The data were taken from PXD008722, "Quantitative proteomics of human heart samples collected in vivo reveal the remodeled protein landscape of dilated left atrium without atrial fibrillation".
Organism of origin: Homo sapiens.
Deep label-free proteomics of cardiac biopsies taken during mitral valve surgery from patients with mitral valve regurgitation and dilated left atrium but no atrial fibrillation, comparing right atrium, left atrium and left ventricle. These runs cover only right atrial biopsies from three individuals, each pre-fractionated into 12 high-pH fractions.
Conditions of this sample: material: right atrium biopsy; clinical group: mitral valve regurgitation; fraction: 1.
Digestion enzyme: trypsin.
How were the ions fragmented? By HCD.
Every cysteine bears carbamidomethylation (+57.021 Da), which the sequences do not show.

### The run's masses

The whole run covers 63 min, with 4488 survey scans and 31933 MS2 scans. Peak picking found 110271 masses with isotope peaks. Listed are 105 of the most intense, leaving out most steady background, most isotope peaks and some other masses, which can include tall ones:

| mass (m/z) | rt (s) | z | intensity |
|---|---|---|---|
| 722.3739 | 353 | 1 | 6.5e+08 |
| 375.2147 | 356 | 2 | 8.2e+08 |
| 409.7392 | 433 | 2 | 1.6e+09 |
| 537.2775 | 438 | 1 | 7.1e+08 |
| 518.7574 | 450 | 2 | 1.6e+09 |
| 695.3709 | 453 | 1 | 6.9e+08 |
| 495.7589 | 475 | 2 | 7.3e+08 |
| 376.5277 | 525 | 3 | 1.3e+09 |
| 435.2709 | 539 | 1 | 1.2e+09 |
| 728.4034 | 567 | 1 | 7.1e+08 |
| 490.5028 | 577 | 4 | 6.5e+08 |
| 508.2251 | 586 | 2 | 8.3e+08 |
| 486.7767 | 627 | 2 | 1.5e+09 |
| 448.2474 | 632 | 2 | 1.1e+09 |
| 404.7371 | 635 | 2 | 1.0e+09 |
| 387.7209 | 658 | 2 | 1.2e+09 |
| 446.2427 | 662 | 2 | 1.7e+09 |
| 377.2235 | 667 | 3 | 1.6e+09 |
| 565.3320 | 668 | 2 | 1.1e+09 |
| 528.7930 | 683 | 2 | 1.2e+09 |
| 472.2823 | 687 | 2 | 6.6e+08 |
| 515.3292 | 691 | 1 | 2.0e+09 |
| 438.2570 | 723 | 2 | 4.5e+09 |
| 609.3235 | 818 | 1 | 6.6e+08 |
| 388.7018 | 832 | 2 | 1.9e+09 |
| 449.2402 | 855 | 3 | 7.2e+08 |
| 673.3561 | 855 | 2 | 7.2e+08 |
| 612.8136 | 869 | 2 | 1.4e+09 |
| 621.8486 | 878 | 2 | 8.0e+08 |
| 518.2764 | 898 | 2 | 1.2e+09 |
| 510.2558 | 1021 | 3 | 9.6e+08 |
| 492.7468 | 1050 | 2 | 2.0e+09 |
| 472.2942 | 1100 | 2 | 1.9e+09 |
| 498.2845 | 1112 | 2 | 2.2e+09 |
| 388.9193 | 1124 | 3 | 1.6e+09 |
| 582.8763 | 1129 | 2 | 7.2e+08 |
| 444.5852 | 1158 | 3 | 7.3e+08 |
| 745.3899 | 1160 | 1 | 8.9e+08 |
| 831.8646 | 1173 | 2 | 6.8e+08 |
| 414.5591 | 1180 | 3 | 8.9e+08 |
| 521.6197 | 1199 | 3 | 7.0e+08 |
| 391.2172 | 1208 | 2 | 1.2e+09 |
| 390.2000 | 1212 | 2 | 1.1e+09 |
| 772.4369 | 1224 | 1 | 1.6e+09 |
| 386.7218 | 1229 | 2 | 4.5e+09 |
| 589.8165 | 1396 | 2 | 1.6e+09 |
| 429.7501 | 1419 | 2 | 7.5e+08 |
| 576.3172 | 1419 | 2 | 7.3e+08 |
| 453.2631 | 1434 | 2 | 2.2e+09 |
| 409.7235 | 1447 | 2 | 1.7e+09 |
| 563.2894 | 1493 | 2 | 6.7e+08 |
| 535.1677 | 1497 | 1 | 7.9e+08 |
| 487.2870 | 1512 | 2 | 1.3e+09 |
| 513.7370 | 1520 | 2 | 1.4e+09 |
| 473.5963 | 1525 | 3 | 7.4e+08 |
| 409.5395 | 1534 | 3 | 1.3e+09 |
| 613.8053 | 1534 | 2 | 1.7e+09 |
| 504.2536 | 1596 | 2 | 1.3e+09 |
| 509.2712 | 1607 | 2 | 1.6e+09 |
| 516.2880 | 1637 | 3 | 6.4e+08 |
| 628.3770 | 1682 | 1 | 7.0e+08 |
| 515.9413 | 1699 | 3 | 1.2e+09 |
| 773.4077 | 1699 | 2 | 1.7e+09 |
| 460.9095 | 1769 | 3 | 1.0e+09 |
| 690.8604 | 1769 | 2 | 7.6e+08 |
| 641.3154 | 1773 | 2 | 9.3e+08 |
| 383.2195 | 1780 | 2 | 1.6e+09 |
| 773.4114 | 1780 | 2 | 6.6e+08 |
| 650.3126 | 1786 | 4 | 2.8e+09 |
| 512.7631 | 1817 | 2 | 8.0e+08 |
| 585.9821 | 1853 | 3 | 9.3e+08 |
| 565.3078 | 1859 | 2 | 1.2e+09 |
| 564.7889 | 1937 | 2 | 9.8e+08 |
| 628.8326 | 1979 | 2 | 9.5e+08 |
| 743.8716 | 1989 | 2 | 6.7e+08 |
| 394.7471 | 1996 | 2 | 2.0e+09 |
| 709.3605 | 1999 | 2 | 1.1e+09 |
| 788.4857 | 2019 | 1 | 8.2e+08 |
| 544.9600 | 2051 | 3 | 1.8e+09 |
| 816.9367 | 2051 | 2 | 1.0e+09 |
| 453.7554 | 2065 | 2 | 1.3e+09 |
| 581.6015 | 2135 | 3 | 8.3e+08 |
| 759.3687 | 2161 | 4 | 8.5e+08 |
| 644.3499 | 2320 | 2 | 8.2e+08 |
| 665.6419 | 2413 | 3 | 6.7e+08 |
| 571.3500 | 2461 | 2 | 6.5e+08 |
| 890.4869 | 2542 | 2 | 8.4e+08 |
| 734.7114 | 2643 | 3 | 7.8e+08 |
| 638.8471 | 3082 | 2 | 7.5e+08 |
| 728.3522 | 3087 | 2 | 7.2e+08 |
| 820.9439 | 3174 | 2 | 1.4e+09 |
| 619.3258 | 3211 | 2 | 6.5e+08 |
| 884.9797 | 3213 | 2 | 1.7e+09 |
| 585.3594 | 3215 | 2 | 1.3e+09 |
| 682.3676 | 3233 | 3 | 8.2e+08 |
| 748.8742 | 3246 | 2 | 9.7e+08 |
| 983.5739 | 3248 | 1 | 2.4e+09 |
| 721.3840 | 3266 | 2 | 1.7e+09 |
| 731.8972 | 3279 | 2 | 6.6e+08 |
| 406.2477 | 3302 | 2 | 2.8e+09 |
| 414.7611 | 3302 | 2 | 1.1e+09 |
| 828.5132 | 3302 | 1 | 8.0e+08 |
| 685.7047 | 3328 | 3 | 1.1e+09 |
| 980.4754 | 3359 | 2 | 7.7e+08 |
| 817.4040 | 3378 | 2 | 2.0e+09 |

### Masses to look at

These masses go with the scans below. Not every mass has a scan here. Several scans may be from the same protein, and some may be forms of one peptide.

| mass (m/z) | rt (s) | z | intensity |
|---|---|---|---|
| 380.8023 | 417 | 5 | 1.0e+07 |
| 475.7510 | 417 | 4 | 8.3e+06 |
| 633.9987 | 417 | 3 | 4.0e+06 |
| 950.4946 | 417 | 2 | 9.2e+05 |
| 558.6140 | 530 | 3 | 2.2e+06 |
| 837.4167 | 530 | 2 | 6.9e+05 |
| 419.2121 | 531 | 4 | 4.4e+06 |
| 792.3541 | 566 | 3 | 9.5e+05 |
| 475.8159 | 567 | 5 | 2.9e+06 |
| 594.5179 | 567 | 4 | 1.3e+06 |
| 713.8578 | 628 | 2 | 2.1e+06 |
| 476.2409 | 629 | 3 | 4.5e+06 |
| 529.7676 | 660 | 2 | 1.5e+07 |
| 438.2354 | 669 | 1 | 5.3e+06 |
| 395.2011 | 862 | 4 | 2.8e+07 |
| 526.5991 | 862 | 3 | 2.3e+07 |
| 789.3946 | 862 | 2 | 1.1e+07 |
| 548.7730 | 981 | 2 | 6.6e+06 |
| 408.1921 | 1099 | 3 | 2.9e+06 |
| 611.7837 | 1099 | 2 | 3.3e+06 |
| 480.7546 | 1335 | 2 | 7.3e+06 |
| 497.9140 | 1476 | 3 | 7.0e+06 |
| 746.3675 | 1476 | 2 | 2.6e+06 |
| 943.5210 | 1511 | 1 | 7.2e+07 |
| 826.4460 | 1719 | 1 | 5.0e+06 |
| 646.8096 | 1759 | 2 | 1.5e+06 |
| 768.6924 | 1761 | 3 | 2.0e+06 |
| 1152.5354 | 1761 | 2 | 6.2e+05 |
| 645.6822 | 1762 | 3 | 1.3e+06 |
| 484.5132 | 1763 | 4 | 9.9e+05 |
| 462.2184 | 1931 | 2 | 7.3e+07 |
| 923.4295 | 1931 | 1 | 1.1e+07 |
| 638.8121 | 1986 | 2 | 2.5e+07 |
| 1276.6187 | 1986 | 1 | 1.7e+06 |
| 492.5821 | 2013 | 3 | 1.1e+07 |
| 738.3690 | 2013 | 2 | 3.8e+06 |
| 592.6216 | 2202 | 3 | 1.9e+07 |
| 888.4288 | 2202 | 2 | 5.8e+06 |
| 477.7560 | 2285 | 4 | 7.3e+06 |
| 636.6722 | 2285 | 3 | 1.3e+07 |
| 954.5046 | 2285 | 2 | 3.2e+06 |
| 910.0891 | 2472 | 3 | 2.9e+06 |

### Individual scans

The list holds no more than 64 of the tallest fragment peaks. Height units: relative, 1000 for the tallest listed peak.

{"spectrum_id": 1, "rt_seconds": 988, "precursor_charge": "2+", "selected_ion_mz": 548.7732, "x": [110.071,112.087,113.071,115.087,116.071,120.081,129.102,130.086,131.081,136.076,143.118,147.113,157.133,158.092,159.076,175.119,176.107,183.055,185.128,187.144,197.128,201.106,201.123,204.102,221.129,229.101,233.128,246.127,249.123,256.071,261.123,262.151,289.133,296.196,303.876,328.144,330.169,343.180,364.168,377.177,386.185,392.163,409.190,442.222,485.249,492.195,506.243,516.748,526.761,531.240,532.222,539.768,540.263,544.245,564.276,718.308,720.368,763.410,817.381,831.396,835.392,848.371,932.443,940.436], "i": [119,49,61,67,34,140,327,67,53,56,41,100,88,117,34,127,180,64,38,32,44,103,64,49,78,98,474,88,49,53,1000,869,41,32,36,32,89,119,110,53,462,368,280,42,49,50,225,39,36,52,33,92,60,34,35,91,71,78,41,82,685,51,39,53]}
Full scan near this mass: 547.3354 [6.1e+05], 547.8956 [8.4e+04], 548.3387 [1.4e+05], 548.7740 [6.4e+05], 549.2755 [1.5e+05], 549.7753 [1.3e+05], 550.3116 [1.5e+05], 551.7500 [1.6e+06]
Fragment ions: imm(R-NH3) at 112.087 | imm(F) at 120.081 | y(1)-NH3 at 158.092 | y(1) at 175.119 | a(2) at 221.129 | b(2) at 249.123 | y(2) at 262.151 | y(3) at 377.177 | b(7)-H2O 2+ at 409.190 | precursor-H2O 2+ at 539.768 | precursor-NH3 2+ at 540.263 | y(6)-NH3 at 718.308 | b(6) at 720.368 | b(7)-H2O at 817.381 | y(7)-NH3 at 831.396 | b(7) at 835.392 | y(8)-NH3 at 932.443
Assignment: FTISRDDSR (confidence 98%)
Protein: Immunoglobulin alpha-2 heavy chain (P0DOX2)

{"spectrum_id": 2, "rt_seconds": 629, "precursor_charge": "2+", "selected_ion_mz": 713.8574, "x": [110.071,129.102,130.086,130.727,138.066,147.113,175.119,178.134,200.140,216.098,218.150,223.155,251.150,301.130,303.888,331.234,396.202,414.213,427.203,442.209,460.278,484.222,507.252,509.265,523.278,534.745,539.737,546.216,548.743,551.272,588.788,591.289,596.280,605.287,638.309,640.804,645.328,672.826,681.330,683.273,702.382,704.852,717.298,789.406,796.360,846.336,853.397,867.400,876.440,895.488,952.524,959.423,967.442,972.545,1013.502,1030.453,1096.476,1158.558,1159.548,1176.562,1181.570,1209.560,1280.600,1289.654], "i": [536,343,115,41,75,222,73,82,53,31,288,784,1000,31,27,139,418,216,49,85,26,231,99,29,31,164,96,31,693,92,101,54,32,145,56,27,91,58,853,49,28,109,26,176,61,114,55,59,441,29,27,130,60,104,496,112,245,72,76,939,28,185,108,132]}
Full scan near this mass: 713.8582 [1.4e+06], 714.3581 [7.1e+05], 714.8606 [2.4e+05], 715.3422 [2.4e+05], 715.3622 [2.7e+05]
Fragment ions: imm(H) at 110.071 | y(1)-H2O at 129.102 | y(1)-NH3 at 130.086 | y(1) at 147.113 | y(2)-H2O at 200.140 | internal SQ at 216.098 | y(2) at 218.150 | a(2) at 223.155 | b(2) at 251.150 | internal YH at 301.130 | y(3) at 331.234 | b(3)-H2O at 396.202 | b(3) at 414.213 | b(7) 2+ at 427.203 | y(4) at 460.278 | b(8) 2+ at 484.222 | y(9) 2+ at 507.252 | a(4) at 523.278 | b(9)-H2O 2+ at 539.737 | b(9) 2+ at 548.743 | b(4) at 551.272 | y(10) 2+ at 588.788 | b(10)-H2O 2+ at 596.280 | b(10) 2+ at 605.287 | b(5) at 638.309 | b(11) 2+ at 640.804 | y(11) 2+ at 645.328 | y(6) at 702.382 | precursor-H2O 2+ at 704.852 | y(7) at 789.406 | b(7) at 853.397 | y(8) at 876.440 | b(8) at 967.442 | y(9) at 1013.502 | b(9) at 1096.476 | y(10)-H2O at 1158.558 | y(10)-NH3 at 1159.548 | y(10) at 1176.562 | a(10) at 1181.570 | b(10) at 1209.560 | b(11) at 1280.600 | y(11) at 1289.654
Assignment: HLYHSSQNELAK (confidence 99%)
Protein: Golgin subfamily B member 1 (GOLGB1, Q14789)

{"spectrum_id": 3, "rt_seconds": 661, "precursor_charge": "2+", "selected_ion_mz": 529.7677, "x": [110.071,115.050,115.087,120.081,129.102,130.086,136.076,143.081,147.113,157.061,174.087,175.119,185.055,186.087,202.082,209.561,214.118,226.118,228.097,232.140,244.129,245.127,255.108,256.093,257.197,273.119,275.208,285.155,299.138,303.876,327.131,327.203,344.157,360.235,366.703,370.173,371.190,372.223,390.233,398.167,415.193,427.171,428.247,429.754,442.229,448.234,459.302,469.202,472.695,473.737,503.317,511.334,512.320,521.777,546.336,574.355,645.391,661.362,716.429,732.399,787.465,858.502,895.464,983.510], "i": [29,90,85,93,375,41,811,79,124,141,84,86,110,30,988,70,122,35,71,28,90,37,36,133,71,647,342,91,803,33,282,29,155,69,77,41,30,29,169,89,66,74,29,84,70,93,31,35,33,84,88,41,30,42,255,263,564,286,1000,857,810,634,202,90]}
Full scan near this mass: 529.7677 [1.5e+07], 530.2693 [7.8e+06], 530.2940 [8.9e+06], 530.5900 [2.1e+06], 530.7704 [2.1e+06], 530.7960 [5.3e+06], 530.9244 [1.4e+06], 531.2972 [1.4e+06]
Fragment ions: imm(Y) at 136.076 | y(1) at 175.119 | y(2) at 232.140 | a(2) at 299.138 | b(2) at 327.131 | y(3) at 360.235 | y(7) 2+ at 366.703 | a(3) at 370.173 | internal SVKG at 372.223 | b(3) at 398.167 | y(8) 2+ at 448.234 | y(4) at 459.302 | y(5) at 546.336 | y(6) at 661.362 | y(7) at 732.399 | y(8) at 895.464
Assignment: YYADSVKGR (confidence 99%)
Protein: Immunoglobulin alpha-2 heavy chain (P0DOX2) (or a close relative)
Looks chimeric with: SNAAAAALDKK (2+), giving y(1) at 147.113 | b(2) at 202.082 | b(3) at 273.119 | y(2) at 275.208 | b(4) at 344.157 | y(3) at 390.233 | b(5) at 415.193 | y(4) at 503.317 | y(5) at 574.355 | y(6) at 645.391 | y(7) at 716.429 | y(8) at 787.465 | y(9) at 858.502

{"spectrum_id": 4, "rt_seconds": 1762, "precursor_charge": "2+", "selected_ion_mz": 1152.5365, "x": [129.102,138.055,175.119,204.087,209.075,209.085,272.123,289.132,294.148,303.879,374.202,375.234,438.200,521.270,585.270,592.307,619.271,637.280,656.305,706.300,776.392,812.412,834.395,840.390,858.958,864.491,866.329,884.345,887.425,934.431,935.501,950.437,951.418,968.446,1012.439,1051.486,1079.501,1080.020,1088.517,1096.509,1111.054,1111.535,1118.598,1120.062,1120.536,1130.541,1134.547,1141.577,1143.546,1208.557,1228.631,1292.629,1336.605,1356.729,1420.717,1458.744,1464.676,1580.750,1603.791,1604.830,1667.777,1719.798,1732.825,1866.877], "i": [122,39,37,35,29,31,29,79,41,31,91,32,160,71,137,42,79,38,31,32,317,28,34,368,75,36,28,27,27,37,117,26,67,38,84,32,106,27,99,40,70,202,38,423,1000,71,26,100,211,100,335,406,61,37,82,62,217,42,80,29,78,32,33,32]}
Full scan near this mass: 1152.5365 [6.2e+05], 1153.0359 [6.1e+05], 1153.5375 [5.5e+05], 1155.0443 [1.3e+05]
Fragment ions: y(1)-H2O at 129.102 | b(3)-H2O at 272.123 | internal CK at 289.132 | y(2) at 294.148 | y(4)-CH4SO at 374.202 | y(4) at 438.200 | y(5)-CH4SO at 521.270 | y(5) at 585.270 | y(6)-CH4SO at 592.307 | b(6)-H2O at 619.271 | b(6) at 637.280 | y(6) at 656.305 | b(7)-H2O at 706.300 | y(8)-CH4SO at 776.392 | y(15) 2+ at 834.395 | y(8) at 840.390 | b(8)-H2O at 866.329 | b(8) at 884.345 | y(17) 2+ at 934.431 | y(9)-H2O at 950.437 | y(9)-NH3 at 951.418 | y(9) at 968.446 | b(9) at 1012.439 | y(19) 2+ at 1051.486 | y(10) at 1096.509 | precursor-CH4SO 2+ at 1120.536 | b(11) at 1208.557 | y(12)-CH4SO at 1228.631 | y(12) at 1292.629 | b(12) at 1336.605 | y(13)-CH4SO at 1356.729 | y(13) at 1420.717 | b(13) at 1464.676 | y(14) at 1580.750 | y(15)-CH4SO at 1603.791 | y(15) at 1667.777 | b(16) at 1719.798 | y(16)-CH4SO at 1732.825 | b(17) at 1866.877
Assignment: TTSFAESCKPVQQPSAFGSM(+15.99)K (confidence 99%)
Protein: Glycogen synthase kinase-3 beta (GSK3B, P49841)

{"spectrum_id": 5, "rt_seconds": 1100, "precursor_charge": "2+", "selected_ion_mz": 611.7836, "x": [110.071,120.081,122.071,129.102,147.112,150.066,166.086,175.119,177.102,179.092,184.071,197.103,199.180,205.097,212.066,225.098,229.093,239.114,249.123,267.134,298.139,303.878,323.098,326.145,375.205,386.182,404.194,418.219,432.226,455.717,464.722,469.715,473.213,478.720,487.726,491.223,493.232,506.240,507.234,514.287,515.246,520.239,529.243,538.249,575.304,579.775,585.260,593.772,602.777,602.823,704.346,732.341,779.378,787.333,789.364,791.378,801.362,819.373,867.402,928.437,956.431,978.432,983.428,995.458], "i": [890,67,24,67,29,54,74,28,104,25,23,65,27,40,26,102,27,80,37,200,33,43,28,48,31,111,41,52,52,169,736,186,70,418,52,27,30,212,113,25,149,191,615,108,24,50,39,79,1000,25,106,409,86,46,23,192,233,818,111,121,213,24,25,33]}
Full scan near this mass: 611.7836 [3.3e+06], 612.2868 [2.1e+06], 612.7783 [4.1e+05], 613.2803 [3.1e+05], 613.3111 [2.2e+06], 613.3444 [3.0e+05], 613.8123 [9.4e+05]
Fragment ions: imm(H) at 110.071 | imm(F) at 120.081 | y(1) at 166.086 | a(2) at 177.102 | internal SH-CO at 197.103 | b(2) at 205.097 | internal SH at 225.098 | internal HT at 239.114 | y(2)-H2O at 249.123 | y(2) at 267.134 | internal SHT at 326.145 | y(3)-H2O at 386.182 | y(3) at 404.194 | b(4) at 418.219 | b(10)-H2O 2+ at 469.715 | y(4)-H2O at 473.213 | b(10) 2+ at 478.720 | y(4) at 491.223 | b(11)-H2O 2+ at 520.239 | b(11) 2+ at 529.243 | precursor-H2O 2+ at 602.777 | a(8) at 704.346 | b(8) at 732.341 | y(8)-H2O at 787.333 | a(9) at 791.378 | b(9)-H2O at 801.362 | b(9) at 819.373 | a(10) at 928.437 | b(10) at 956.431
Assignment: GFGRGGAESHTF (confidence 99%)
Protein: Cysteine-rich protein 1 (CRIP1, P50238)

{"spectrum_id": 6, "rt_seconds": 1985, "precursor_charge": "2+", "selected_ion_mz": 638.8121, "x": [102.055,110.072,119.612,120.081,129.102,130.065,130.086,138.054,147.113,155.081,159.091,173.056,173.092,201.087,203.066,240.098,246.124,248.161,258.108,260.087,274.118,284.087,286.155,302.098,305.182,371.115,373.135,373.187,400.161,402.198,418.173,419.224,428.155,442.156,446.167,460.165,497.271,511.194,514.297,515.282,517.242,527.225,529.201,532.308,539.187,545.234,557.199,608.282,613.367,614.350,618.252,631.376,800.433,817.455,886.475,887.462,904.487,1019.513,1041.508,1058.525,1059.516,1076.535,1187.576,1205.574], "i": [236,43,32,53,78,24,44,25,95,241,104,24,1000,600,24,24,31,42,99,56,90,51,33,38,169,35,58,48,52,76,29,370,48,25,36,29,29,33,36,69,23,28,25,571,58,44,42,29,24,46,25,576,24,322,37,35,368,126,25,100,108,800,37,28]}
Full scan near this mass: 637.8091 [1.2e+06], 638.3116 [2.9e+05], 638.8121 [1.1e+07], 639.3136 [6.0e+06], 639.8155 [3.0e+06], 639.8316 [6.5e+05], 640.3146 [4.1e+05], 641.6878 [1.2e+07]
Fragment ions: imm(E) at 102.055 | y(1)-H2O at 129.102 | y(1)-NH3 at 130.086 | y(1) at 147.113 | imm(W) at 159.091 | internal GD at 173.056 | a(2) at 173.092 | b(2) at 201.087 | internal DS at 203.066 | b(3)-H2O at 240.098 | internal SW-CO at 246.124 | y(2) at 248.161 | b(3) at 258.108 | internal GDS at 260.087 | internal SW at 274.118 | internal EGD-H2O at 284.087 | internal WV at 286.155 | internal EGD at 302.098 | y(3) at 305.182 | b(4) at 373.135 | internal SWV at 373.187 | y(4)-NH3 at 402.198 | y(4) at 419.224 | b(5)-H2O at 442.156 | internal GDSW at 446.167 | b(5) at 460.165 | y(5)-H2O at 514.297 | y(5)-NH3 at 515.282 | y(5) at 532.308 | y(6)-H2O at 613.367 | y(6)-NH3 at 614.350 | y(6) at 631.376 | y(7)-NH3 at 800.433 | y(7) at 817.455 | y(8)-H2O at 886.475 | y(8)-NH3 at 887.462 | y(8) at 904.487 | y(9) at 1019.513 | y(10)-H2O at 1058.525 | y(10)-NH3 at 1059.516 | y(10) at 1076.535 | y(11)-H2O at 1187.576 | y(11) at 1205.574
Assignment: AEGDSWVLNGTK (confidence 99%)
Protein: Short-chain specific acyl-CoA dehydrogenase, mitochondrial (ACADS, P16219)

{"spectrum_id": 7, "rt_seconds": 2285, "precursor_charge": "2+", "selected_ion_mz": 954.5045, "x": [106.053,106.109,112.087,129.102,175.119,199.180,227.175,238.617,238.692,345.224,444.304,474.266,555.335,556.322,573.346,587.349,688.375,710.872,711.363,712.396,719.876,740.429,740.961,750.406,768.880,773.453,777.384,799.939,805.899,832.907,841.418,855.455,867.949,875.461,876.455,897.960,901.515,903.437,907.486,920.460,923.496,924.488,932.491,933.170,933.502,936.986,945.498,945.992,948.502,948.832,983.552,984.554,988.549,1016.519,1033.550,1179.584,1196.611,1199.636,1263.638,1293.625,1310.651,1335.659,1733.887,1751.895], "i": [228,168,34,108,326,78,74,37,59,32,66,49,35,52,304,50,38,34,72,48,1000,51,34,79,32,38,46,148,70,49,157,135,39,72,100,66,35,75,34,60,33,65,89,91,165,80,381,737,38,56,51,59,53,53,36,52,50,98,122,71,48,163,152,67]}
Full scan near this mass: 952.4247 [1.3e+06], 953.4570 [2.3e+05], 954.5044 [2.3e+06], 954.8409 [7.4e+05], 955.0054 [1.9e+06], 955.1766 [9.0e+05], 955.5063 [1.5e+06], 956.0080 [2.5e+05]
Fragment ions: imm(R-NH3) at 112.087 | y(1) at 175.119 | a(2) at 199.180 | b(2) at 227.175 | y(3) at 444.304 | y(4)-H2O at 555.335 | y(4)-NH3 at 556.322 | y(4) at 573.346 | y(5) at 688.375 | y(11)-H2O 2+ at 710.872 | y(11)-NH3 2+ at 711.363 | b(7) at 712.396 | y(11) 2+ at 719.876 | y(12)-NH3 2+ at 768.880 | y(12) 2+ at 777.384 | y(13) 2+ at 805.899 | y(14)-NH3 2+ at 832.907 | y(14) 2+ at 841.418 | b(8) at 875.461 | y(15) 2+ at 897.960 | y(7)-NH3 at 903.437 | y(7) at 920.460 | precursor-H2O 2+ at 945.498 | precursor-NH3 2+ at 945.992 | b(9) at 988.549 | y(8)-NH3 at 1016.519 | y(8) at 1033.550 | y(9)-NH3 at 1179.584 | y(9) at 1196.611 | y(10)-NH3 at 1293.625 | y(10) at 1310.651 | b(12) at 1335.659 | b(15) at 1733.887
Assignment: ILAGDKNYITMDELRR (confidence 99%)
Protein: Alpha-actinin-1 (ACTN1, P12814)

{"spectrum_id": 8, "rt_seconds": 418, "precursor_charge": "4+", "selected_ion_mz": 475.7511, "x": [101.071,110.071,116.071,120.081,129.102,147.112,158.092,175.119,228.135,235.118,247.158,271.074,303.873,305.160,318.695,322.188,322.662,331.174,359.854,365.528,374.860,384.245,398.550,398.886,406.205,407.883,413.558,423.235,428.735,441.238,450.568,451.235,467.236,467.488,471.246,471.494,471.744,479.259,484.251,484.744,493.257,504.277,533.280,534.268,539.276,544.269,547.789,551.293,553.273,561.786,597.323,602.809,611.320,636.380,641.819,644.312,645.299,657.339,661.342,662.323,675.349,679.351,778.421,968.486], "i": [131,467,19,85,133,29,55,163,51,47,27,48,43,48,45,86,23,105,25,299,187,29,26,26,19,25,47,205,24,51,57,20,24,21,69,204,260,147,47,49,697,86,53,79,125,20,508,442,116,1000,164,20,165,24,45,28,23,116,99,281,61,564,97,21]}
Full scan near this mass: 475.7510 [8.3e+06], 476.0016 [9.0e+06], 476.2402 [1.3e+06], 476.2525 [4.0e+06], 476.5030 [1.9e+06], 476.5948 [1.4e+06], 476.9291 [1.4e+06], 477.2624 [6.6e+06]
Fragment ions: imm(Q) at 101.071 | imm(H) at 110.071 | imm(F) at 120.081 | y(1)-NH3 at 158.092 | y(1) at 175.119 | internal VQ at 228.135 | internal HP at 235.118 | y(2)-NH3 at 305.160 | y(2) at 322.188 | y(5)-H2O 2+ at 331.174 | b(9) 3+ at 374.860 | b(3) at 384.245 | y(3)-NH3 at 406.205 | b(10) 3+ at 407.883 | y(3) at 423.235 | b(7) 2+ at 428.735 | b(11) 3+ at 450.568 | precursor-H2O 4+ at 471.246 | precursor-NH3 4+ at 471.494 | precursor-NH3 4+ M+1 at 471.744 | b(8)-H2O 2+ at 484.251 | b(8)-NH3 2+ at 484.744 | b(8) 2+ at 493.257 | b(4)-NH3 at 504.277 | y(4)-H2O at 533.280 | y(4)-NH3 at 534.268 | y(4) at 551.293 | b(9)-NH3 2+ at 553.273 | b(9) 2+ at 561.786 | b(10)-NH3 2+ at 602.809 | b(10) 2+ at 611.320 | y(10) 2+ at 641.819 | y(5)-H2O at 661.342 | y(5)-NH3 at 662.323 | b(11) 2+ at 675.349 | y(5) at 679.351 | y(6) at 778.421 | b(8)-NH3 at 968.486
Assignment: ARRHPHTEHVQQTFR (confidence 99%)
Protein: Heat shock protein beta-7 (HSPB7, Q9UBY9)

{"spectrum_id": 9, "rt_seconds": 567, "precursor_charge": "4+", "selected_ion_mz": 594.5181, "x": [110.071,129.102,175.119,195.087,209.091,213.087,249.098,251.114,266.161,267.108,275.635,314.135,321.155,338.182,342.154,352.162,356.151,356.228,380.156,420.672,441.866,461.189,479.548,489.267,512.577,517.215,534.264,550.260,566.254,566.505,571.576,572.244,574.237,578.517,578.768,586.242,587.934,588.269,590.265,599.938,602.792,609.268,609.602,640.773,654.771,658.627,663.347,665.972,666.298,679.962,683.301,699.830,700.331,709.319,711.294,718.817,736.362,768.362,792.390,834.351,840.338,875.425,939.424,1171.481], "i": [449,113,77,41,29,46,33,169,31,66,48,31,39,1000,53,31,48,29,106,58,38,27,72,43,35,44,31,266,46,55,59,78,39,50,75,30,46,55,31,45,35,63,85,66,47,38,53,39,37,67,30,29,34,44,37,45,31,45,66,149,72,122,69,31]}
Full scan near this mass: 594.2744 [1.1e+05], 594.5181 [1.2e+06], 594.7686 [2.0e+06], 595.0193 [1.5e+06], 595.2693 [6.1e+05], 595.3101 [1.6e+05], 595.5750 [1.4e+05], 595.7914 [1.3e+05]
Fragment ions: imm(H) at 110.071 | y(1) at 175.119 | internal HG at 195.087 | internal PD at 213.087 | internal HE-H2O at 249.098 | b(2) at 251.114 | internal HK at 266.161 | internal HE at 267.108 | y(4) 2+ at 275.635 | y(2)-NH3 at 321.155 | y(2) at 338.182 | a(3) at 352.162 | b(6) 2+ at 356.151 | b(3) at 380.156 | b(7) 2+ at 420.672 | internal HEHG at 461.189 | b(12) 3+ at 479.548 | y(12) 3+ at 512.577 | b(4) at 517.215 | y(8) 2+ at 534.264 | y(4) at 550.260 | y(18) 4+ at 566.254 | y(18) 4+ M+1 at 566.505 | b(14) 3+ at 571.576 | b(5) at 574.237 | precursor-CH4SO 4+ at 578.517 | precursor-CH4SO 4+ M+1 at 578.768 | b(10) 2+ at 586.242 | precursor-NH3 4+ at 590.265 | y(9) 2+ at 602.792 | b(15) 3+ at 609.268 | b(15) 3+ M+1 at 609.602 | b(11) 2+ at 654.771 | y(5) at 663.347 | y(16) 3+ at 665.972 | b(17) 3+ at 679.962 | a(6) at 683.301 | y(11) 2+ at 699.830 | y(11) 2+ M+1 at 700.331 | b(6) at 711.294 | b(12) 2+ at 718.817 | y(12)-CH4SO 2+ at 736.362 | y(12) 2+ at 768.362 | y(6) at 792.390 | b(7) at 840.338 | y(7)-CH4SO at 875.425 | y(7) at 939.424 | b(10) at 1171.481
Assignment: (+42.01)-AHEHGHEHGHHKM(+15.99)ELPDYR (confidence 99%)
Protein: NADH dehydrogenase [ubiquinone] 1 beta subcomplex subunit 3 (NDUFB3, O43676)

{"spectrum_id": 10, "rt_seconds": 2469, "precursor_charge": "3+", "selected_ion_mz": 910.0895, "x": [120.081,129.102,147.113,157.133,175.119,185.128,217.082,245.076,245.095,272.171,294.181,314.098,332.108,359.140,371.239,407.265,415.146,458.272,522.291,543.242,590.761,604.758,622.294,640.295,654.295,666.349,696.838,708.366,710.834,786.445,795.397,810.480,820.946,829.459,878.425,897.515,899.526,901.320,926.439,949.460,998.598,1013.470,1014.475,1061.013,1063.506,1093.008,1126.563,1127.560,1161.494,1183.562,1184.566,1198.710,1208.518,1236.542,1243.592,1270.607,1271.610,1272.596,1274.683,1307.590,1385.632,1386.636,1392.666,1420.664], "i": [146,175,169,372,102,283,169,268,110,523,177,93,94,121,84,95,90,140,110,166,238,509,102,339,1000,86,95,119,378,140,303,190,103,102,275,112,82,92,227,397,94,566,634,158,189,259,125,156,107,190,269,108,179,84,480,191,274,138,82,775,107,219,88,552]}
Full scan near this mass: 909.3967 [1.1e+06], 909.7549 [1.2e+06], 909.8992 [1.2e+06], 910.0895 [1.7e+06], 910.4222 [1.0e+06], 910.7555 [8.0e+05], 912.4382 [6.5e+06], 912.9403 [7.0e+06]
Fragment ions: imm(F) at 120.081 | y(1)-H2O at 129.102 | y(1) at 147.113 | a(2) at 157.133 | b(2) at 185.128 | internal TD at 217.082 | internal PM(+15.99) at 245.095 | y(2) at 294.181 | internal TDD-H2O at 314.098 | internal TDD at 332.108 | internal PM(+15.99)N at 359.140 | y(3) at 407.265 | y(4) at 522.291 | b(5) at 543.242 | b(10) 2+ at 604.758 | b(6) at 640.295 | b(11) 2+ at 654.295 | b(12) 2+ at 710.834 | y(8) at 949.460 | y(18)-CH4SO 2+ at 1061.013 | y(9) at 1063.506 | y(18) 2+ at 1093.008 | b(10) at 1208.518 | y(11)-CH4SO at 1243.592 | b(11) at 1307.590 | a(12) at 1392.666 | b(12) at 1420.664
Assignment: ALENDPDCRHVIPM(+15.99)NPNTDDLFK via the M+1 peak (confidence 90%); alternatively ALENDPDCRHVIPM(+15.99)N(+0.98)PNTDDLFK (confidence 5%)
Protein: Plastin-3 (PLS3, P13797)

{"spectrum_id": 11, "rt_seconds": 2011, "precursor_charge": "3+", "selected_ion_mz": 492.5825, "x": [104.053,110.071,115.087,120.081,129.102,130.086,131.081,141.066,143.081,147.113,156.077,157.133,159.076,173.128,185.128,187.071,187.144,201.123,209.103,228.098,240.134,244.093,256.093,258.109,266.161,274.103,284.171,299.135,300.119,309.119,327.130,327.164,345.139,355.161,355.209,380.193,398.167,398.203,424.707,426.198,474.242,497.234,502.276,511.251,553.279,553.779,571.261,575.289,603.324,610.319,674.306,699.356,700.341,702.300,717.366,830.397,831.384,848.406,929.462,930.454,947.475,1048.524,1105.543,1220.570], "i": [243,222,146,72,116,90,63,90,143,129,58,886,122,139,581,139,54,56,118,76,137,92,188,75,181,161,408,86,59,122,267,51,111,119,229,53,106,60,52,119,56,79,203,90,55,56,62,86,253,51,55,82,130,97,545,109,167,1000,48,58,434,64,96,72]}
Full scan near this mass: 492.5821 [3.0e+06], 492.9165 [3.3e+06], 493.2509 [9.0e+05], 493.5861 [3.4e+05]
Fragment ions: imm(M) at 104.053 | imm(H) at 110.071 | internal AA-CO at 115.087 | imm(F) at 120.081 | y(1)-H2O at 129.102 | y(1)-NH3 at 130.086 | internal GT-CO at 131.081 | internal GT-H2O at 141.066 | internal AA at 143.081 | y(1) at 147.113 | a(2) at 157.133 | internal GT at 159.076 | internal TV-CO at 173.128 | b(2) at 185.128 | internal AD at 187.071 | internal TV at 201.123 | internal AH at 209.103 | internal ADG at 244.093 | internal DGT-H2O at 256.093 | internal AAD at 258.109 | y(2)-H2O at 266.161 | internal DGT at 274.103 | y(2) at 284.171 | internal ADGT at 345.139 | y(3) at 355.209 | y(7) 2+ at 424.707 | y(8) 2+ at 474.242 | y(4) at 502.276 | b(6)-H2O at 511.251 | y(10) 2+ at 553.279 | y(10) 2+ M+1 at 553.779 | y(5) at 603.324 | b(7)-H2O at 610.319 | y(6)-H2O at 699.356 | y(6)-NH3 at 700.341 | y(6) at 717.366 | y(7)-H2O at 830.397 | y(7)-NH3 at 831.384 | y(7) at 848.406 | y(8)-H2O at 929.462 | y(8)-NH3 at 930.454 | y(8) at 947.475 | y(9) at 1048.524 | y(10) at 1105.543 | y(11) at 1220.570
Assignment: LAADGTVMNTFAHK (confidence 99%)
Protein: Heat shock protein beta-7 (HSPB7, Q9UBY9)

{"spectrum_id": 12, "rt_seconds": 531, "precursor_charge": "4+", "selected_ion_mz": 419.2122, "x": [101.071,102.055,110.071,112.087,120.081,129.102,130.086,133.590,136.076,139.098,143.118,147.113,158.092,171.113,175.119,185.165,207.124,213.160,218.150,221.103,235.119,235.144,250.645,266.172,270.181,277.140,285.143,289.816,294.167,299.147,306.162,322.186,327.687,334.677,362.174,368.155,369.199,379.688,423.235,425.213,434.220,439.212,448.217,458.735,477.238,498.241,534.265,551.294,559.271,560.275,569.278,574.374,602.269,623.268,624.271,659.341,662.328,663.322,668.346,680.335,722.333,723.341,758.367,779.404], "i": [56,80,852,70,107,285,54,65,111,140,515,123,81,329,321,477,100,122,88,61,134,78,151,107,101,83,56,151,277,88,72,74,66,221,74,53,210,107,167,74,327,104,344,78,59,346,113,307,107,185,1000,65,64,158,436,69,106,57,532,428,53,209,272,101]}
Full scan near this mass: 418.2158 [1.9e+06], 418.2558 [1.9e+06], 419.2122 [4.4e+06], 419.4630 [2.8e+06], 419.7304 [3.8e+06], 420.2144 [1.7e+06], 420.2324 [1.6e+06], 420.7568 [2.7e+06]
Relative to scan 8, the neutral mass is about 226.16 Da lighter. The peaks in common include scan 8's y(1), y(2), y(3) and y(4).
Fragment ions: imm(Q) at 101.071 | imm(E) at 102.055 | imm(H) at 110.071 | imm(R-NH3) at 112.087 | imm(F) at 120.081 | y(1)-NH3 at 158.092 | y(1) at 175.119 | a(2) at 266.172 | b(2)-NH3 at 277.140 | b(2) at 294.167 | b(7) 3+ at 299.147 | y(7) 3+ at 306.162 | y(2) at 322.186 | internal HTE at 368.155 | b(6) 2+ at 379.688 | y(3) at 423.235 | b(7)-H2O 2+ at 439.212 | b(7) 2+ at 448.217 | y(7) 2+ at 458.735 | y(4)-NH3 at 534.265 | y(4) at 551.294 | internal PHTEH at 602.269 | y(5)-H2O at 662.328 | y(5) at 680.335 | b(6) at 758.367 | y(6) at 779.404
Assignment: RHPHTEHVQ(+0.98)QTFR (confidence 95%)
Protein: Heat shock protein beta-7 (HSPB7, Q9UBY9)

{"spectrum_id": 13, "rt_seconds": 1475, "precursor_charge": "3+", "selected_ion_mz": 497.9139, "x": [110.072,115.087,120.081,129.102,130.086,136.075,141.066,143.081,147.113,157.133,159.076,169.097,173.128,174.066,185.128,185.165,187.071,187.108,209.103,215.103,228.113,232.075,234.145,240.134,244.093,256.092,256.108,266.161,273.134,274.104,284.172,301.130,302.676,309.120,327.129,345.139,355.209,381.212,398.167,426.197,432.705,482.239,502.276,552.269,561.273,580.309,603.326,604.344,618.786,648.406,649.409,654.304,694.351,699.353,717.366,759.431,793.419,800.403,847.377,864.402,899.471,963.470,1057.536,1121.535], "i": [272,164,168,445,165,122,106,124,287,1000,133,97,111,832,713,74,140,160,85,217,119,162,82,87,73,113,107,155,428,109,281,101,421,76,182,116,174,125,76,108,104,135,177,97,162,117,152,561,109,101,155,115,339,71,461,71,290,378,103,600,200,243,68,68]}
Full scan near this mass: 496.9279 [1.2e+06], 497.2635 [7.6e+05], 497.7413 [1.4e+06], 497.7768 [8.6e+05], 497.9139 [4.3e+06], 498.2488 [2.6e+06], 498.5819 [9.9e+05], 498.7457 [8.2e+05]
Relative to scan 11, this peptide measures about 15.99 Da heavier. Shared peaks include scan 11's b(2), y(1), y(2), y(3), y(4), y(5) and y(6). Moved by the same mass, divided by the ion's charge: that scan's y(7) to 864.402, y(7) 2+ to 432.705, y(8) to 963.470, y(8) 2+ to 482.239, y(10) to 1121.535.
Fragment ions: imm(H) at 110.072 | internal AA-CO at 115.087 | imm(F) at 120.081 | y(1)-H2O at 129.102 | y(1)-NH3 at 130.086 | internal GT-H2O at 141.066 | internal AA at 143.081 | y(1) at 147.113 | a(2) at 157.133 | internal GT at 159.076 | b(2) at 185.128 | internal AD at 187.071 | internal AH at 209.103 | internal ADG at 244.093 | internal DGT-H2O at 256.092 | y(2)-H2O at 266.161 | internal DGT at 274.104 | y(2) at 284.172 | internal ADGT at 345.139 | y(3) at 355.209 | y(7) 2+ at 432.705 | y(8) 2+ at 482.239 | y(4) at 502.276 | y(10)-H2O 2+ at 552.269 | y(10) 2+ at 561.273 | y(5) at 603.326 | y(11) 2+ at 618.786 | y(12) 2+ at 654.304 | y(6)-H2O at 699.353 | y(6) at 717.366 | y(7)-CH4SO at 800.403 | y(7)-NH3 at 847.377 | y(7) at 864.402 | y(8)-CH4SO at 899.471 | y(8) at 963.470 | y(10)-CH4SO at 1057.536 | y(10) at 1121.535
Assignment: LAADGTVM(+15.99)NTFAHK (confidence 99%)
Protein: Heat shock protein beta-7 (HSPB7, Q9UBY9)

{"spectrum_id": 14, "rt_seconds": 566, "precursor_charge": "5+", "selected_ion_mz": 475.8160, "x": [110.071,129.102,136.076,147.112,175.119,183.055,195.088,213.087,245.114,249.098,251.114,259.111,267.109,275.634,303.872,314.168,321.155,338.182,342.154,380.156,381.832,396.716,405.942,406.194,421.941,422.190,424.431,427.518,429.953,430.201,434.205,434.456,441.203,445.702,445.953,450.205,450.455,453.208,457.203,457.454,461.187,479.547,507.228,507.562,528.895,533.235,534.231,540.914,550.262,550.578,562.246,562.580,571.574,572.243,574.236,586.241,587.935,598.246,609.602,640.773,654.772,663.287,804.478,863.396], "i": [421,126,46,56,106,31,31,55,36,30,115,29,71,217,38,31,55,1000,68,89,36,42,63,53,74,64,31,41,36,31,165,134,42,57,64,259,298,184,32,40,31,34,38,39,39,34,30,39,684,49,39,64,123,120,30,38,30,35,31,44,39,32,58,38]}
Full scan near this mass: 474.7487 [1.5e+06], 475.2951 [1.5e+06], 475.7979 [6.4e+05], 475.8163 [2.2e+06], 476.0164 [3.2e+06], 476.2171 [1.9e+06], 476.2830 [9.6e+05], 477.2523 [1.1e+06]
The same neutral mass as scan 9, at another charge and at about the same time. Recurring here: that scan's b(10) 2+, b(11) 2+, b(12) 3+, b(14) 3+, y(1), y(2), y(4) and y(4) 2+.
Fragment ions: imm(H) at 110.071 | imm(Y) at 136.076 | y(1) at 175.119 | internal HG at 195.088 | internal PD at 213.087 | internal HE-H2O at 249.098 | b(2) at 251.114 | b(4) 2+ at 259.111 | internal HE at 267.109 | y(4) 2+ at 275.634 | y(2)-NH3 at 321.155 | y(2) at 338.182 | b(3) at 380.156 | y(3) at 453.208 | internal HEHG at 461.187 | b(12) 3+ at 479.547 | y(4)-NH3 at 533.235 | y(4) at 550.262 | b(14) 3+ at 571.574 | b(5) at 574.236 | b(10) 2+ at 586.241 | b(11) 2+ at 654.772
Assignment: (+42.01)-AHEHGHEHGHHKM(+15.99)ELPDYR (confidence 99%)
Protein: NADH dehydrogenase [ubiquinone] 1 beta subcomplex subunit 3 (NDUFB3, O43676)

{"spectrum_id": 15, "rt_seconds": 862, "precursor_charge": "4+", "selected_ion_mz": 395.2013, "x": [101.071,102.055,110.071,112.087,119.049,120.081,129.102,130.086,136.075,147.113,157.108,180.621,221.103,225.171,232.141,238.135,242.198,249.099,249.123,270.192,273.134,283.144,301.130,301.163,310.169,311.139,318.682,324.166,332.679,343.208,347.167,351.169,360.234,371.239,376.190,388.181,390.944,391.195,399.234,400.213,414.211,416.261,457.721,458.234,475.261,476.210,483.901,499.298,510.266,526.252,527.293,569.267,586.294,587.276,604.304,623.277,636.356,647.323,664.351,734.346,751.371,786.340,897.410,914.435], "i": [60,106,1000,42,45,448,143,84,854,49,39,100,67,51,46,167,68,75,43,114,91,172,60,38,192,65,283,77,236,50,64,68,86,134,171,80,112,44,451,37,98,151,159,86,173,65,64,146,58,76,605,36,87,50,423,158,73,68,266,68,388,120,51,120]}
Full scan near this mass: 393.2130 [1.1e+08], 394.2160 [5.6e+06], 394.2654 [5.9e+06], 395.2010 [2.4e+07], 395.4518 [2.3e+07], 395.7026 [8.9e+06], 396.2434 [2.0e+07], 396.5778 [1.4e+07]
Fragment ions: imm(Q) at 101.071 | imm(E) at 102.055 | imm(H) at 110.071 | imm(R-NH3) at 112.087 | imm(F) at 120.081 | y(1)-H2O at 129.102 | y(1)-NH3 at 130.086 | imm(Y) at 136.075 | y(1) at 147.113 | y(3) 2+ at 180.621 | y(4) 2+ at 238.135 | a(2) at 242.198 | b(2) at 270.192 | internal HY-CO at 273.134 | internal YF-CO at 283.144 | internal HY at 301.130 | internal YF at 311.139 | b(5)-NH3 2+ at 324.166 | b(5) 2+ at 332.679 | y(3)-NH3 at 343.208 | y(8) 3+ at 351.169 | y(3) at 360.234 | a(3) at 371.239 | y(6) 2+ at 376.190 | precursor-NH3 4+ at 390.944 | precursor-NH3 4+ M+1 at 391.195 | b(3) at 399.234 | b(6) 2+ at 414.211 | y(7) 2+ at 457.721 | y(4)-NH3 at 458.234 | y(4) at 475.261 | a(4) at 499.298 | b(4)-NH3 at 510.266 | y(8) 2+ at 526.252 | b(4) at 527.293 | y(5)-H2O at 586.294 | y(5)-NH3 at 587.276 | y(5) at 604.304 | a(5) at 636.356 | b(5)-NH3 at 647.323 | b(5) at 664.351 | y(6)-NH3 at 734.346 | y(6) at 751.371 | y(7)-NH3 at 897.410 | y(7) at 914.435
Assignment: RIEQHYFEDRGK (confidence 99%)
Protein: Metaxin-2 (MTX2, O75431)

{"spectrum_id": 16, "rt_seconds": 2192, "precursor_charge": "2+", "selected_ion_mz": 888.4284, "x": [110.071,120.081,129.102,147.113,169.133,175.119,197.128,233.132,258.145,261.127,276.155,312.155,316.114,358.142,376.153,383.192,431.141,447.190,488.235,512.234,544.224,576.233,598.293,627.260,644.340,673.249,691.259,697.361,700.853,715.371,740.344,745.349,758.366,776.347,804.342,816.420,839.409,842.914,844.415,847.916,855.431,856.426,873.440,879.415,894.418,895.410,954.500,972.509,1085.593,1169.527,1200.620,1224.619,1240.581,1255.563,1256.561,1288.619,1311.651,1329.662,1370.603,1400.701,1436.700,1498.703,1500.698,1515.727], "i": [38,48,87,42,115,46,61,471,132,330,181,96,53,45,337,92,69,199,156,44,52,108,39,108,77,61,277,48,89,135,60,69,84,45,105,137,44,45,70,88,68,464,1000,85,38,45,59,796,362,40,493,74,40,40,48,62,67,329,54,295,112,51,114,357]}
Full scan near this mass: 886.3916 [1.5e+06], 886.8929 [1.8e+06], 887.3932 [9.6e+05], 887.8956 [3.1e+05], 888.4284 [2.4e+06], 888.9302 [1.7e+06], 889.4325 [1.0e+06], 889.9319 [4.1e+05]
Fragment ions: y(1)-H2O at 129.102 | y(1) at 147.113 | b(2)-CH4SO at 197.128 | a(2) at 233.132 | y(2)-H2O at 258.145 | b(2) at 261.127 | y(2) at 276.155 | b(3)-CH4SO at 312.155 | internal DAE at 316.114 | b(3)-H2O at 358.142 | b(3) at 376.153 | b(4)-CH4SO at 383.192 | internal DAED at 431.141 | b(4) at 447.190 | y(4) at 488.235 | b(5)-CH4SO at 512.234 | b(5) at 576.233 | b(6)-CH4SO at 627.260 | y(5) at 644.340 | b(6)-H2O at 673.249 | b(6) at 691.259 | y(6)-H2O at 697.361 | y(13) 2+ at 700.853 | y(6) at 715.371 | b(7)-CH4SO at 740.344 | y(14) 2+ at 758.366 | a(7) at 776.347 | b(7) at 804.342 | y(7) at 816.420 | b(8)-CH4SO at 839.409 | y(8)-H2O at 855.431 | precursor-CH4SO 2+ at 856.426 | y(8) at 873.440 | precursor-H2O 2+ at 879.415 | y(9)-H2O at 954.500 | y(9) at 972.509 | y(10) at 1085.593 | y(11) at 1200.620 | b(12)-CH4SO at 1224.619 | b(12) at 1288.619 | y(12)-H2O at 1311.651 | y(12) at 1329.662 | y(13) at 1400.701 | b(14)-CH4SO at 1436.700 | y(14)-NH3 at 1498.703 | b(14) at 1500.698 | y(14) at 1515.727
Assignment: M(+15.99)LDAEDIVGTARPDEK (confidence 99%)
Protein: Alpha-actinin-1 (ACTN1, P12814)

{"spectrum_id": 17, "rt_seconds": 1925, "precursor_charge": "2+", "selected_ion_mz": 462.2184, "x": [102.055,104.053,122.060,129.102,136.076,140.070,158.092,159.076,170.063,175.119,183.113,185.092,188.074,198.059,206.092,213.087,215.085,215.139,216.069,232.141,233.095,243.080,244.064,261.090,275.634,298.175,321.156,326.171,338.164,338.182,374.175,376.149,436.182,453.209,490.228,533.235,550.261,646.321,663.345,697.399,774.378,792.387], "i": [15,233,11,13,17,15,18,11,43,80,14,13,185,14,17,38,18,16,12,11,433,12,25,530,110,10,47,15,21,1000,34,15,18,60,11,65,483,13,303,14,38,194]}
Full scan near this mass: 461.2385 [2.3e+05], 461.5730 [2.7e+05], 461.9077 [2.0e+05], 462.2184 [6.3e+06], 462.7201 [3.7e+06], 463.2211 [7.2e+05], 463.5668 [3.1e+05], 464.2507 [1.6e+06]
Compared with scan 9, this peptide measures about 1451.62 Da lighter. Recurring here: scan 9's y(1), y(2), y(4), y(4) 2+, y(5) and y(6).
Fragment ions: imm(E) at 102.055 | imm(M) at 104.053 | imm(Y) at 136.076 | y(1)-NH3 at 158.092 | y(1) at 175.119 | internal PD-CO at 185.092 | internal PD at 213.087 | a(2) at 233.095 | b(2)-H2O at 243.080 | b(2) at 261.090 | y(4) 2+ at 275.634 | y(2)-NH3 at 321.156 | internal LPD at 326.171 | y(2) at 338.182 | b(3) at 374.175 | internal PDY at 376.149 | y(3)-NH3 at 436.182 | y(3) at 453.209 | y(4)-NH3 at 533.235 | y(4) at 550.261 | y(5)-NH3 at 646.321 | y(5) at 663.345 | y(6)-H2O at 774.378 | y(6) at 792.387
Assignment: MELPDYR (confidence 99%)
Protein: NADH dehydrogenase [ubiquinone] 1 beta subcomplex subunit 3 (NDUFB3, O43676)

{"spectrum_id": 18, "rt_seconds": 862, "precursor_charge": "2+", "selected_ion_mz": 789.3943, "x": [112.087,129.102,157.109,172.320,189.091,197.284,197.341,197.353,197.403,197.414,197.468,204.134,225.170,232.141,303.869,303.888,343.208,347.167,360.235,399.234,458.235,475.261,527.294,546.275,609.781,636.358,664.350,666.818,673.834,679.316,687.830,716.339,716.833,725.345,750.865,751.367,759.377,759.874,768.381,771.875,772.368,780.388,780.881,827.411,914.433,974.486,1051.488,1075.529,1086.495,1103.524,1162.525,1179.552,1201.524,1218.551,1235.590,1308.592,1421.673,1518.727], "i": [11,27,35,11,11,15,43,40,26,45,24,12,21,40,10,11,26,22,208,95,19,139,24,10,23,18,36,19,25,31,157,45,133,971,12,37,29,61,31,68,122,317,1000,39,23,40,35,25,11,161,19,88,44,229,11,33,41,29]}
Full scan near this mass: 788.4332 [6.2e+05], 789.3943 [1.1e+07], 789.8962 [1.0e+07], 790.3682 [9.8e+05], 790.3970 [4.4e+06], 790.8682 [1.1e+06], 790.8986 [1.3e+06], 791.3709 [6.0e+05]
Same neutral mass as scan 15, at another charge and at about the same time. Recurring here: that scan's b(3), b(4), b(5), y(3), y(4), y(6) and y(7).
Fragment ions: imm(R-NH3) at 112.087 | y(1)-H2O at 129.102 | y(2) at 204.134 | y(3)-NH3 at 343.208 | y(3) at 360.235 | b(3) at 399.234 | y(4)-NH3 at 458.235 | y(4) at 475.261 | b(4) at 527.294 | b(9) 2+ at 609.781 | a(5) at 636.358 | b(5) at 664.350 | b(10)-NH3 2+ at 679.316 | b(10) 2+ at 687.830 | b(11) 2+ at 716.339 | y(6) at 751.367 | precursor-H2O 2+ at 780.388 | precursor-NH3 2+ at 780.881 | b(6) at 827.411 | y(7) at 914.433 | b(7) at 974.486 | y(8) at 1051.488 | a(8) at 1075.529 | b(8)-NH3 at 1086.495 | b(8) at 1103.524 | y(9)-NH3 at 1162.525 | y(9) at 1179.552 | b(9)-NH3 at 1201.524 | b(9) at 1218.551 | y(10) at 1308.592 | y(11) at 1421.673
Assignment: RIEQHYFEDRGK (confidence 99%)
Protein: Metaxin-2 (MTX2, O75431)

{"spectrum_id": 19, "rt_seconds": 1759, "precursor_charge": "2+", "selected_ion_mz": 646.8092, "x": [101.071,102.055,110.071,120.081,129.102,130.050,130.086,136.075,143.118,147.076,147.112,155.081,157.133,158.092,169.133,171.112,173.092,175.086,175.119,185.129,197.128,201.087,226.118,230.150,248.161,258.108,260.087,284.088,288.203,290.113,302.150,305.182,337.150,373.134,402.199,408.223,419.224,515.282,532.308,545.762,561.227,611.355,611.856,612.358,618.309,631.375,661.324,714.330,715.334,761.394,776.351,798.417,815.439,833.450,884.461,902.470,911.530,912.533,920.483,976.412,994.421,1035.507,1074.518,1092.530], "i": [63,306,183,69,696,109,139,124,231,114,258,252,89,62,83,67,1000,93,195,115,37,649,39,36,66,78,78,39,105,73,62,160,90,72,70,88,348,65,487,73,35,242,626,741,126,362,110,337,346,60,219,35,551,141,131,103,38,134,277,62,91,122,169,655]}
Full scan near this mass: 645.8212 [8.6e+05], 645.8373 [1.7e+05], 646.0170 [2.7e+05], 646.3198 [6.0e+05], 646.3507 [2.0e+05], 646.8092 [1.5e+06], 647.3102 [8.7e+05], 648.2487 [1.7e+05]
Compared with scan 6, this peptide measures about 15.99 Da heavier. Recurring here: that scan's b(3), b(4), y(1), y(2), y(3), y(4), y(5) and y(6). Moved by the same mass: scan 6's y(7) to 833.450, y(8) to 920.483, y(9) to 1035.507, y(10) to 1092.530.
Fragment ions: imm(E) at 102.055 | y(1)-H2O at 129.102 | y(1)-NH3 at 130.086 | y(1) at 147.112 | a(2) at 173.092 | b(2) at 201.087 | y(2)-H2O at 230.150 | y(2) at 248.161 | b(3) at 258.108 | internal GDS at 260.087 | internal SW(+15.99) at 290.113 | internal W(+15.99)V at 302.150 | y(3) at 305.182 | b(4) at 373.134 | y(4)-NH3 at 402.199 | y(7)-H2O 2+ at 408.223 | y(4) at 419.224 | y(5)-NH3 at 515.282 | y(5) at 532.308 | y(6) at 631.375 | y(7)-H2O at 815.439 | y(7) at 833.450 | y(8)-H2O at 902.470 | y(8) at 920.483 | y(9) at 1035.507 | y(10)-H2O at 1074.518 | y(10) at 1092.530
Assignment: AEGDSW(+15.99)VLNGTK (confidence 90%)
Protein: Short-chain specific acyl-CoA dehydrogenase, mitochondrial (ACADS, P16219)

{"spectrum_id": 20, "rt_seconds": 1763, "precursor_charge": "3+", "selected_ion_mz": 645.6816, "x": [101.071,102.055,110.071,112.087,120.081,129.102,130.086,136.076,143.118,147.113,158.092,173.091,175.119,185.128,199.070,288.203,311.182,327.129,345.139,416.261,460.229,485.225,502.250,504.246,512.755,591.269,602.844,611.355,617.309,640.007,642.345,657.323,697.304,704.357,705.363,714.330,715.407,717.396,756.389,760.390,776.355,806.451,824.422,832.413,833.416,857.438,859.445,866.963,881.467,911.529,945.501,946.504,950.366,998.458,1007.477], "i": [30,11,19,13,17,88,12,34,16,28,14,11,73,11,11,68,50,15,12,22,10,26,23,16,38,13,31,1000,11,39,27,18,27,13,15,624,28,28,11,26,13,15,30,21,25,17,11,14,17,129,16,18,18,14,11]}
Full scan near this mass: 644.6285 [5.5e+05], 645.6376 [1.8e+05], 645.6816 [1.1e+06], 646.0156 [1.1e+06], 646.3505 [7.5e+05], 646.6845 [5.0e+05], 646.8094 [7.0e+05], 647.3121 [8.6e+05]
Fragment ions: imm(Q) at 101.071 | imm(E) at 102.055 | imm(H) at 110.071 | imm(R-NH3) at 112.087 | y(1)-NH3 at 158.092 | y(1) at 175.119 | y(2) at 288.203 | internal PGR at 311.182 | y(3) at 416.261 | b(4)-NH3 at 485.225 | b(4) at 502.250 | b(9)-NH3 2+ at 504.246 | b(9) 2+ at 512.755 | y(11)-NH3 2+ at 602.844 | y(11) 2+ at 611.355 | precursor-NH3 3+ at 640.007 | b(6)-NH3 at 697.304 | b(6) at 714.330 | y(6) at 715.407 | y(13) 2+ at 717.396 | b(14) 2+ at 760.390 | b(15) 2+ at 824.422 | y(8) at 911.529 | b(9)-NH3 at 1007.477
Assignment: (-17.03)-QPHRPDPGRPVGLEQLR (confidence 90%)
Protein: Acireductone dioxygenase (ADI1, Q9BV57)

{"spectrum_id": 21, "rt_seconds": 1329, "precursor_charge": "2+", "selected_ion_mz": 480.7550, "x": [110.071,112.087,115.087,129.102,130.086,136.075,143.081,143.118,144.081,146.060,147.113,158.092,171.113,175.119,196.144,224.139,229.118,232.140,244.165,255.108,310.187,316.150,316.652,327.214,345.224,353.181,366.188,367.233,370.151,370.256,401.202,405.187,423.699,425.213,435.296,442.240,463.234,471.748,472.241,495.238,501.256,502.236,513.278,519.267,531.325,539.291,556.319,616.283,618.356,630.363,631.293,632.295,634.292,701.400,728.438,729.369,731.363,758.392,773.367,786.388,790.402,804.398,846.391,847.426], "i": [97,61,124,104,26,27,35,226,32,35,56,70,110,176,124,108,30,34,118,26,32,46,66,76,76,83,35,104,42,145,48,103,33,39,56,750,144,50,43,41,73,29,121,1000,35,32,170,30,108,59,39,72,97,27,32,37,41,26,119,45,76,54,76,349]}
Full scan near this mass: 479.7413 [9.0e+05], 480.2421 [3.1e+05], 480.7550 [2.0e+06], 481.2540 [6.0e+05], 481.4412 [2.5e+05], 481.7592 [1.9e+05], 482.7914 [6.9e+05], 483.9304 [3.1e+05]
Fragment ions: imm(R-NH3) at 112.087 | a(2) at 143.118 | y(1)-NH3 at 158.092 | b(2) at 171.113 | y(1) at 175.119 | y(2) at 232.140 | b(3)-NH3 at 310.187 | b(3) at 327.214 | y(3)-NH3 at 405.187 | b(4)-NH3 at 425.213 | b(4) at 442.240 | precursor-H2O 2+ at 471.748 | precursor-NH3 2+ at 472.241 | y(4)-H2O at 501.256 | y(4)-NH3 at 502.236 | y(4) at 519.267 | b(5) at 539.291 | y(5)-H2O at 616.283 | y(5) at 634.292 | b(6) at 729.369 | a(7) at 758.392 | y(6)-NH3 at 773.367 | b(7) at 786.388 | y(6) at 790.402
Assignment: GLRDPW(+3.99)GR (confidence 90%)
Protein: NADH dehydrogenase [ubiquinone] 1 beta subcomplex subunit 3 (NDUFB3, O43676)

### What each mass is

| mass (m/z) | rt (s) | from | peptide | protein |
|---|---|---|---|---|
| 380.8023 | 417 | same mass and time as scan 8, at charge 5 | ARRHPHTEHVQQTFR | HSPB7 |
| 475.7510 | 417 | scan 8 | ARRHPHTEHVQQTFR | HSPB7 |
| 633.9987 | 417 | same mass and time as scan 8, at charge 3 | ARRHPHTEHVQQTFR | HSPB7 |
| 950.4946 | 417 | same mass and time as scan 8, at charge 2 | ARRHPHTEHVQQTFR | HSPB7 |
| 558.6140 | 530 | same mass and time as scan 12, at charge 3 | RHPHTEHVQ(+0.98)QTFR | HSPB7 |
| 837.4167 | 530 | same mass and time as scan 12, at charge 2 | RHPHTEHVQ(+0.98)QTFR | HSPB7 |
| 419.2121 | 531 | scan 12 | RHPHTEHVQ(+0.98)QTFR | HSPB7 |
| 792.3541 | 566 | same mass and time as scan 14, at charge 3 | (+42.01)-AHEHGHEHGHHKM(+15.99)ELPDYR | NDUFB3 |
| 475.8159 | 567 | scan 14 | (+42.01)-AHEHGHEHGHHKM(+15.99)ELPDYR | NDUFB3 |
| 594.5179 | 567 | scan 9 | (+42.01)-AHEHGHEHGHHKM(+15.99)ELPDYR | NDUFB3 |
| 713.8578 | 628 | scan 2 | HLYHSSQNELAK | GOLGB1 |
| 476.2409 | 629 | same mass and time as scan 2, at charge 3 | HLYHSSQNELAK | GOLGB1 |
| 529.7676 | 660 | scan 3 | YYADSVKGR | Immunoglobulin alpha-2 heavy chain (P0DOX2) (or a close relative) |
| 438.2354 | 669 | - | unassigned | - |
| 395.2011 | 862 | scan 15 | RIEQHYFEDRGK | MTX2 |
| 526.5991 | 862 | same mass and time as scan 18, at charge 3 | RIEQHYFEDRGK | MTX2 |
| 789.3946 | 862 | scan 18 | RIEQHYFEDRGK | MTX2 |
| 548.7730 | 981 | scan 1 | FTISRDDSR | Immunoglobulin alpha-2 heavy chain (P0DOX2) |
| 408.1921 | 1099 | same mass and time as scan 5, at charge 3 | GFGRGGAESHTF | CRIP1 |
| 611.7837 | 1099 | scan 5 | GFGRGGAESHTF | CRIP1 |
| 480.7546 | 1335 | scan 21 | GLRDPW(+3.99)GR | NDUFB3 |
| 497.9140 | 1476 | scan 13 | LAADGTVM(+15.99)NTFAHK | HSPB7 |
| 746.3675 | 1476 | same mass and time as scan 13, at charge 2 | LAADGTVM(+15.99)NTFAHK | HSPB7 |
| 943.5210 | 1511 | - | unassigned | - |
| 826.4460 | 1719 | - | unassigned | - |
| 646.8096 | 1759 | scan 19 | AEGDSW(+15.99)VLNGTK | ACADS |
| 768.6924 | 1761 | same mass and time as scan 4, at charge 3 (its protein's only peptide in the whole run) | TTSFAESCKPVQQPSAFGSM(+15.99)K | GSK3B (rests on one peptide) |
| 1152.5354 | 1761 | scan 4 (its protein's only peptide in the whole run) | TTSFAESCKPVQQPSAFGSM(+15.99)K | GSK3B (rests on one peptide) |
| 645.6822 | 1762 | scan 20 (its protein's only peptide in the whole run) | (-17.03)-QPHRPDPGRPVGLEQLR | ADI1 (rests on one peptide) |
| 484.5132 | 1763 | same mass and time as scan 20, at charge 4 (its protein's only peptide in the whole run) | (-17.03)-QPHRPDPGRPVGLEQLR | ADI1 (rests on one peptide) |
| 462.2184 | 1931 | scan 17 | MELPDYR | NDUFB3 |
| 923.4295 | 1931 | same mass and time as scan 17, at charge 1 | MELPDYR | NDUFB3 |
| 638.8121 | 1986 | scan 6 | AEGDSWVLNGTK | ACADS |
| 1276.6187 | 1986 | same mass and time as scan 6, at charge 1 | AEGDSWVLNGTK | ACADS |
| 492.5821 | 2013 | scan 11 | LAADGTVMNTFAHK | HSPB7 |
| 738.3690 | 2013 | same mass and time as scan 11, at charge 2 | LAADGTVMNTFAHK | HSPB7 |
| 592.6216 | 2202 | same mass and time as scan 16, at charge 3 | M(+15.99)LDAEDIVGTARPDEK | ACTN1 |
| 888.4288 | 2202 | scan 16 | M(+15.99)LDAEDIVGTARPDEK | ACTN1 |
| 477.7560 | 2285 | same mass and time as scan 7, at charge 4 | ILAGDKNYITMDELRR | ACTN1 |
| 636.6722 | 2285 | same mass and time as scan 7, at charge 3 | ILAGDKNYITMDELRR | ACTN1 |
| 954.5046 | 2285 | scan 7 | ILAGDKNYITMDELRR | ACTN1 |
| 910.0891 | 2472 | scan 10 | ALENDPDCRHVIPM(+15.99)NPNTDDLFK via the M+1 peak | PLS3 |

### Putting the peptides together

- Scans 1 and 3: 2 peptides of Immunoglobulin alpha-2 heavy chain (P0DOX2). These scans cover residues 58-75 of its 455 residues. 1 of the peptides could also come from a close relative.
- Scans 7 and 16: 2 peptides of Alpha-actinin-1 (ACTN1, P12814). These scans cover residues 221-236 and 835-850 of its 892 residues.
- Scans 8, 11, 12 and 13: 3 peptides of Heat shock protein beta-7 (HSPB7, Q9UBY9). These scans cover residues 112-125 and 151-165 of its 170 residues.
- Scans 9, 14, 17 and 21: 3 peptides of NADH dehydrogenase [ubiquinone] 1 beta subcomplex subunit 3 (NDUFB3, O43676). These scans cover residues 2-20 and 40-47 of its 98 residues.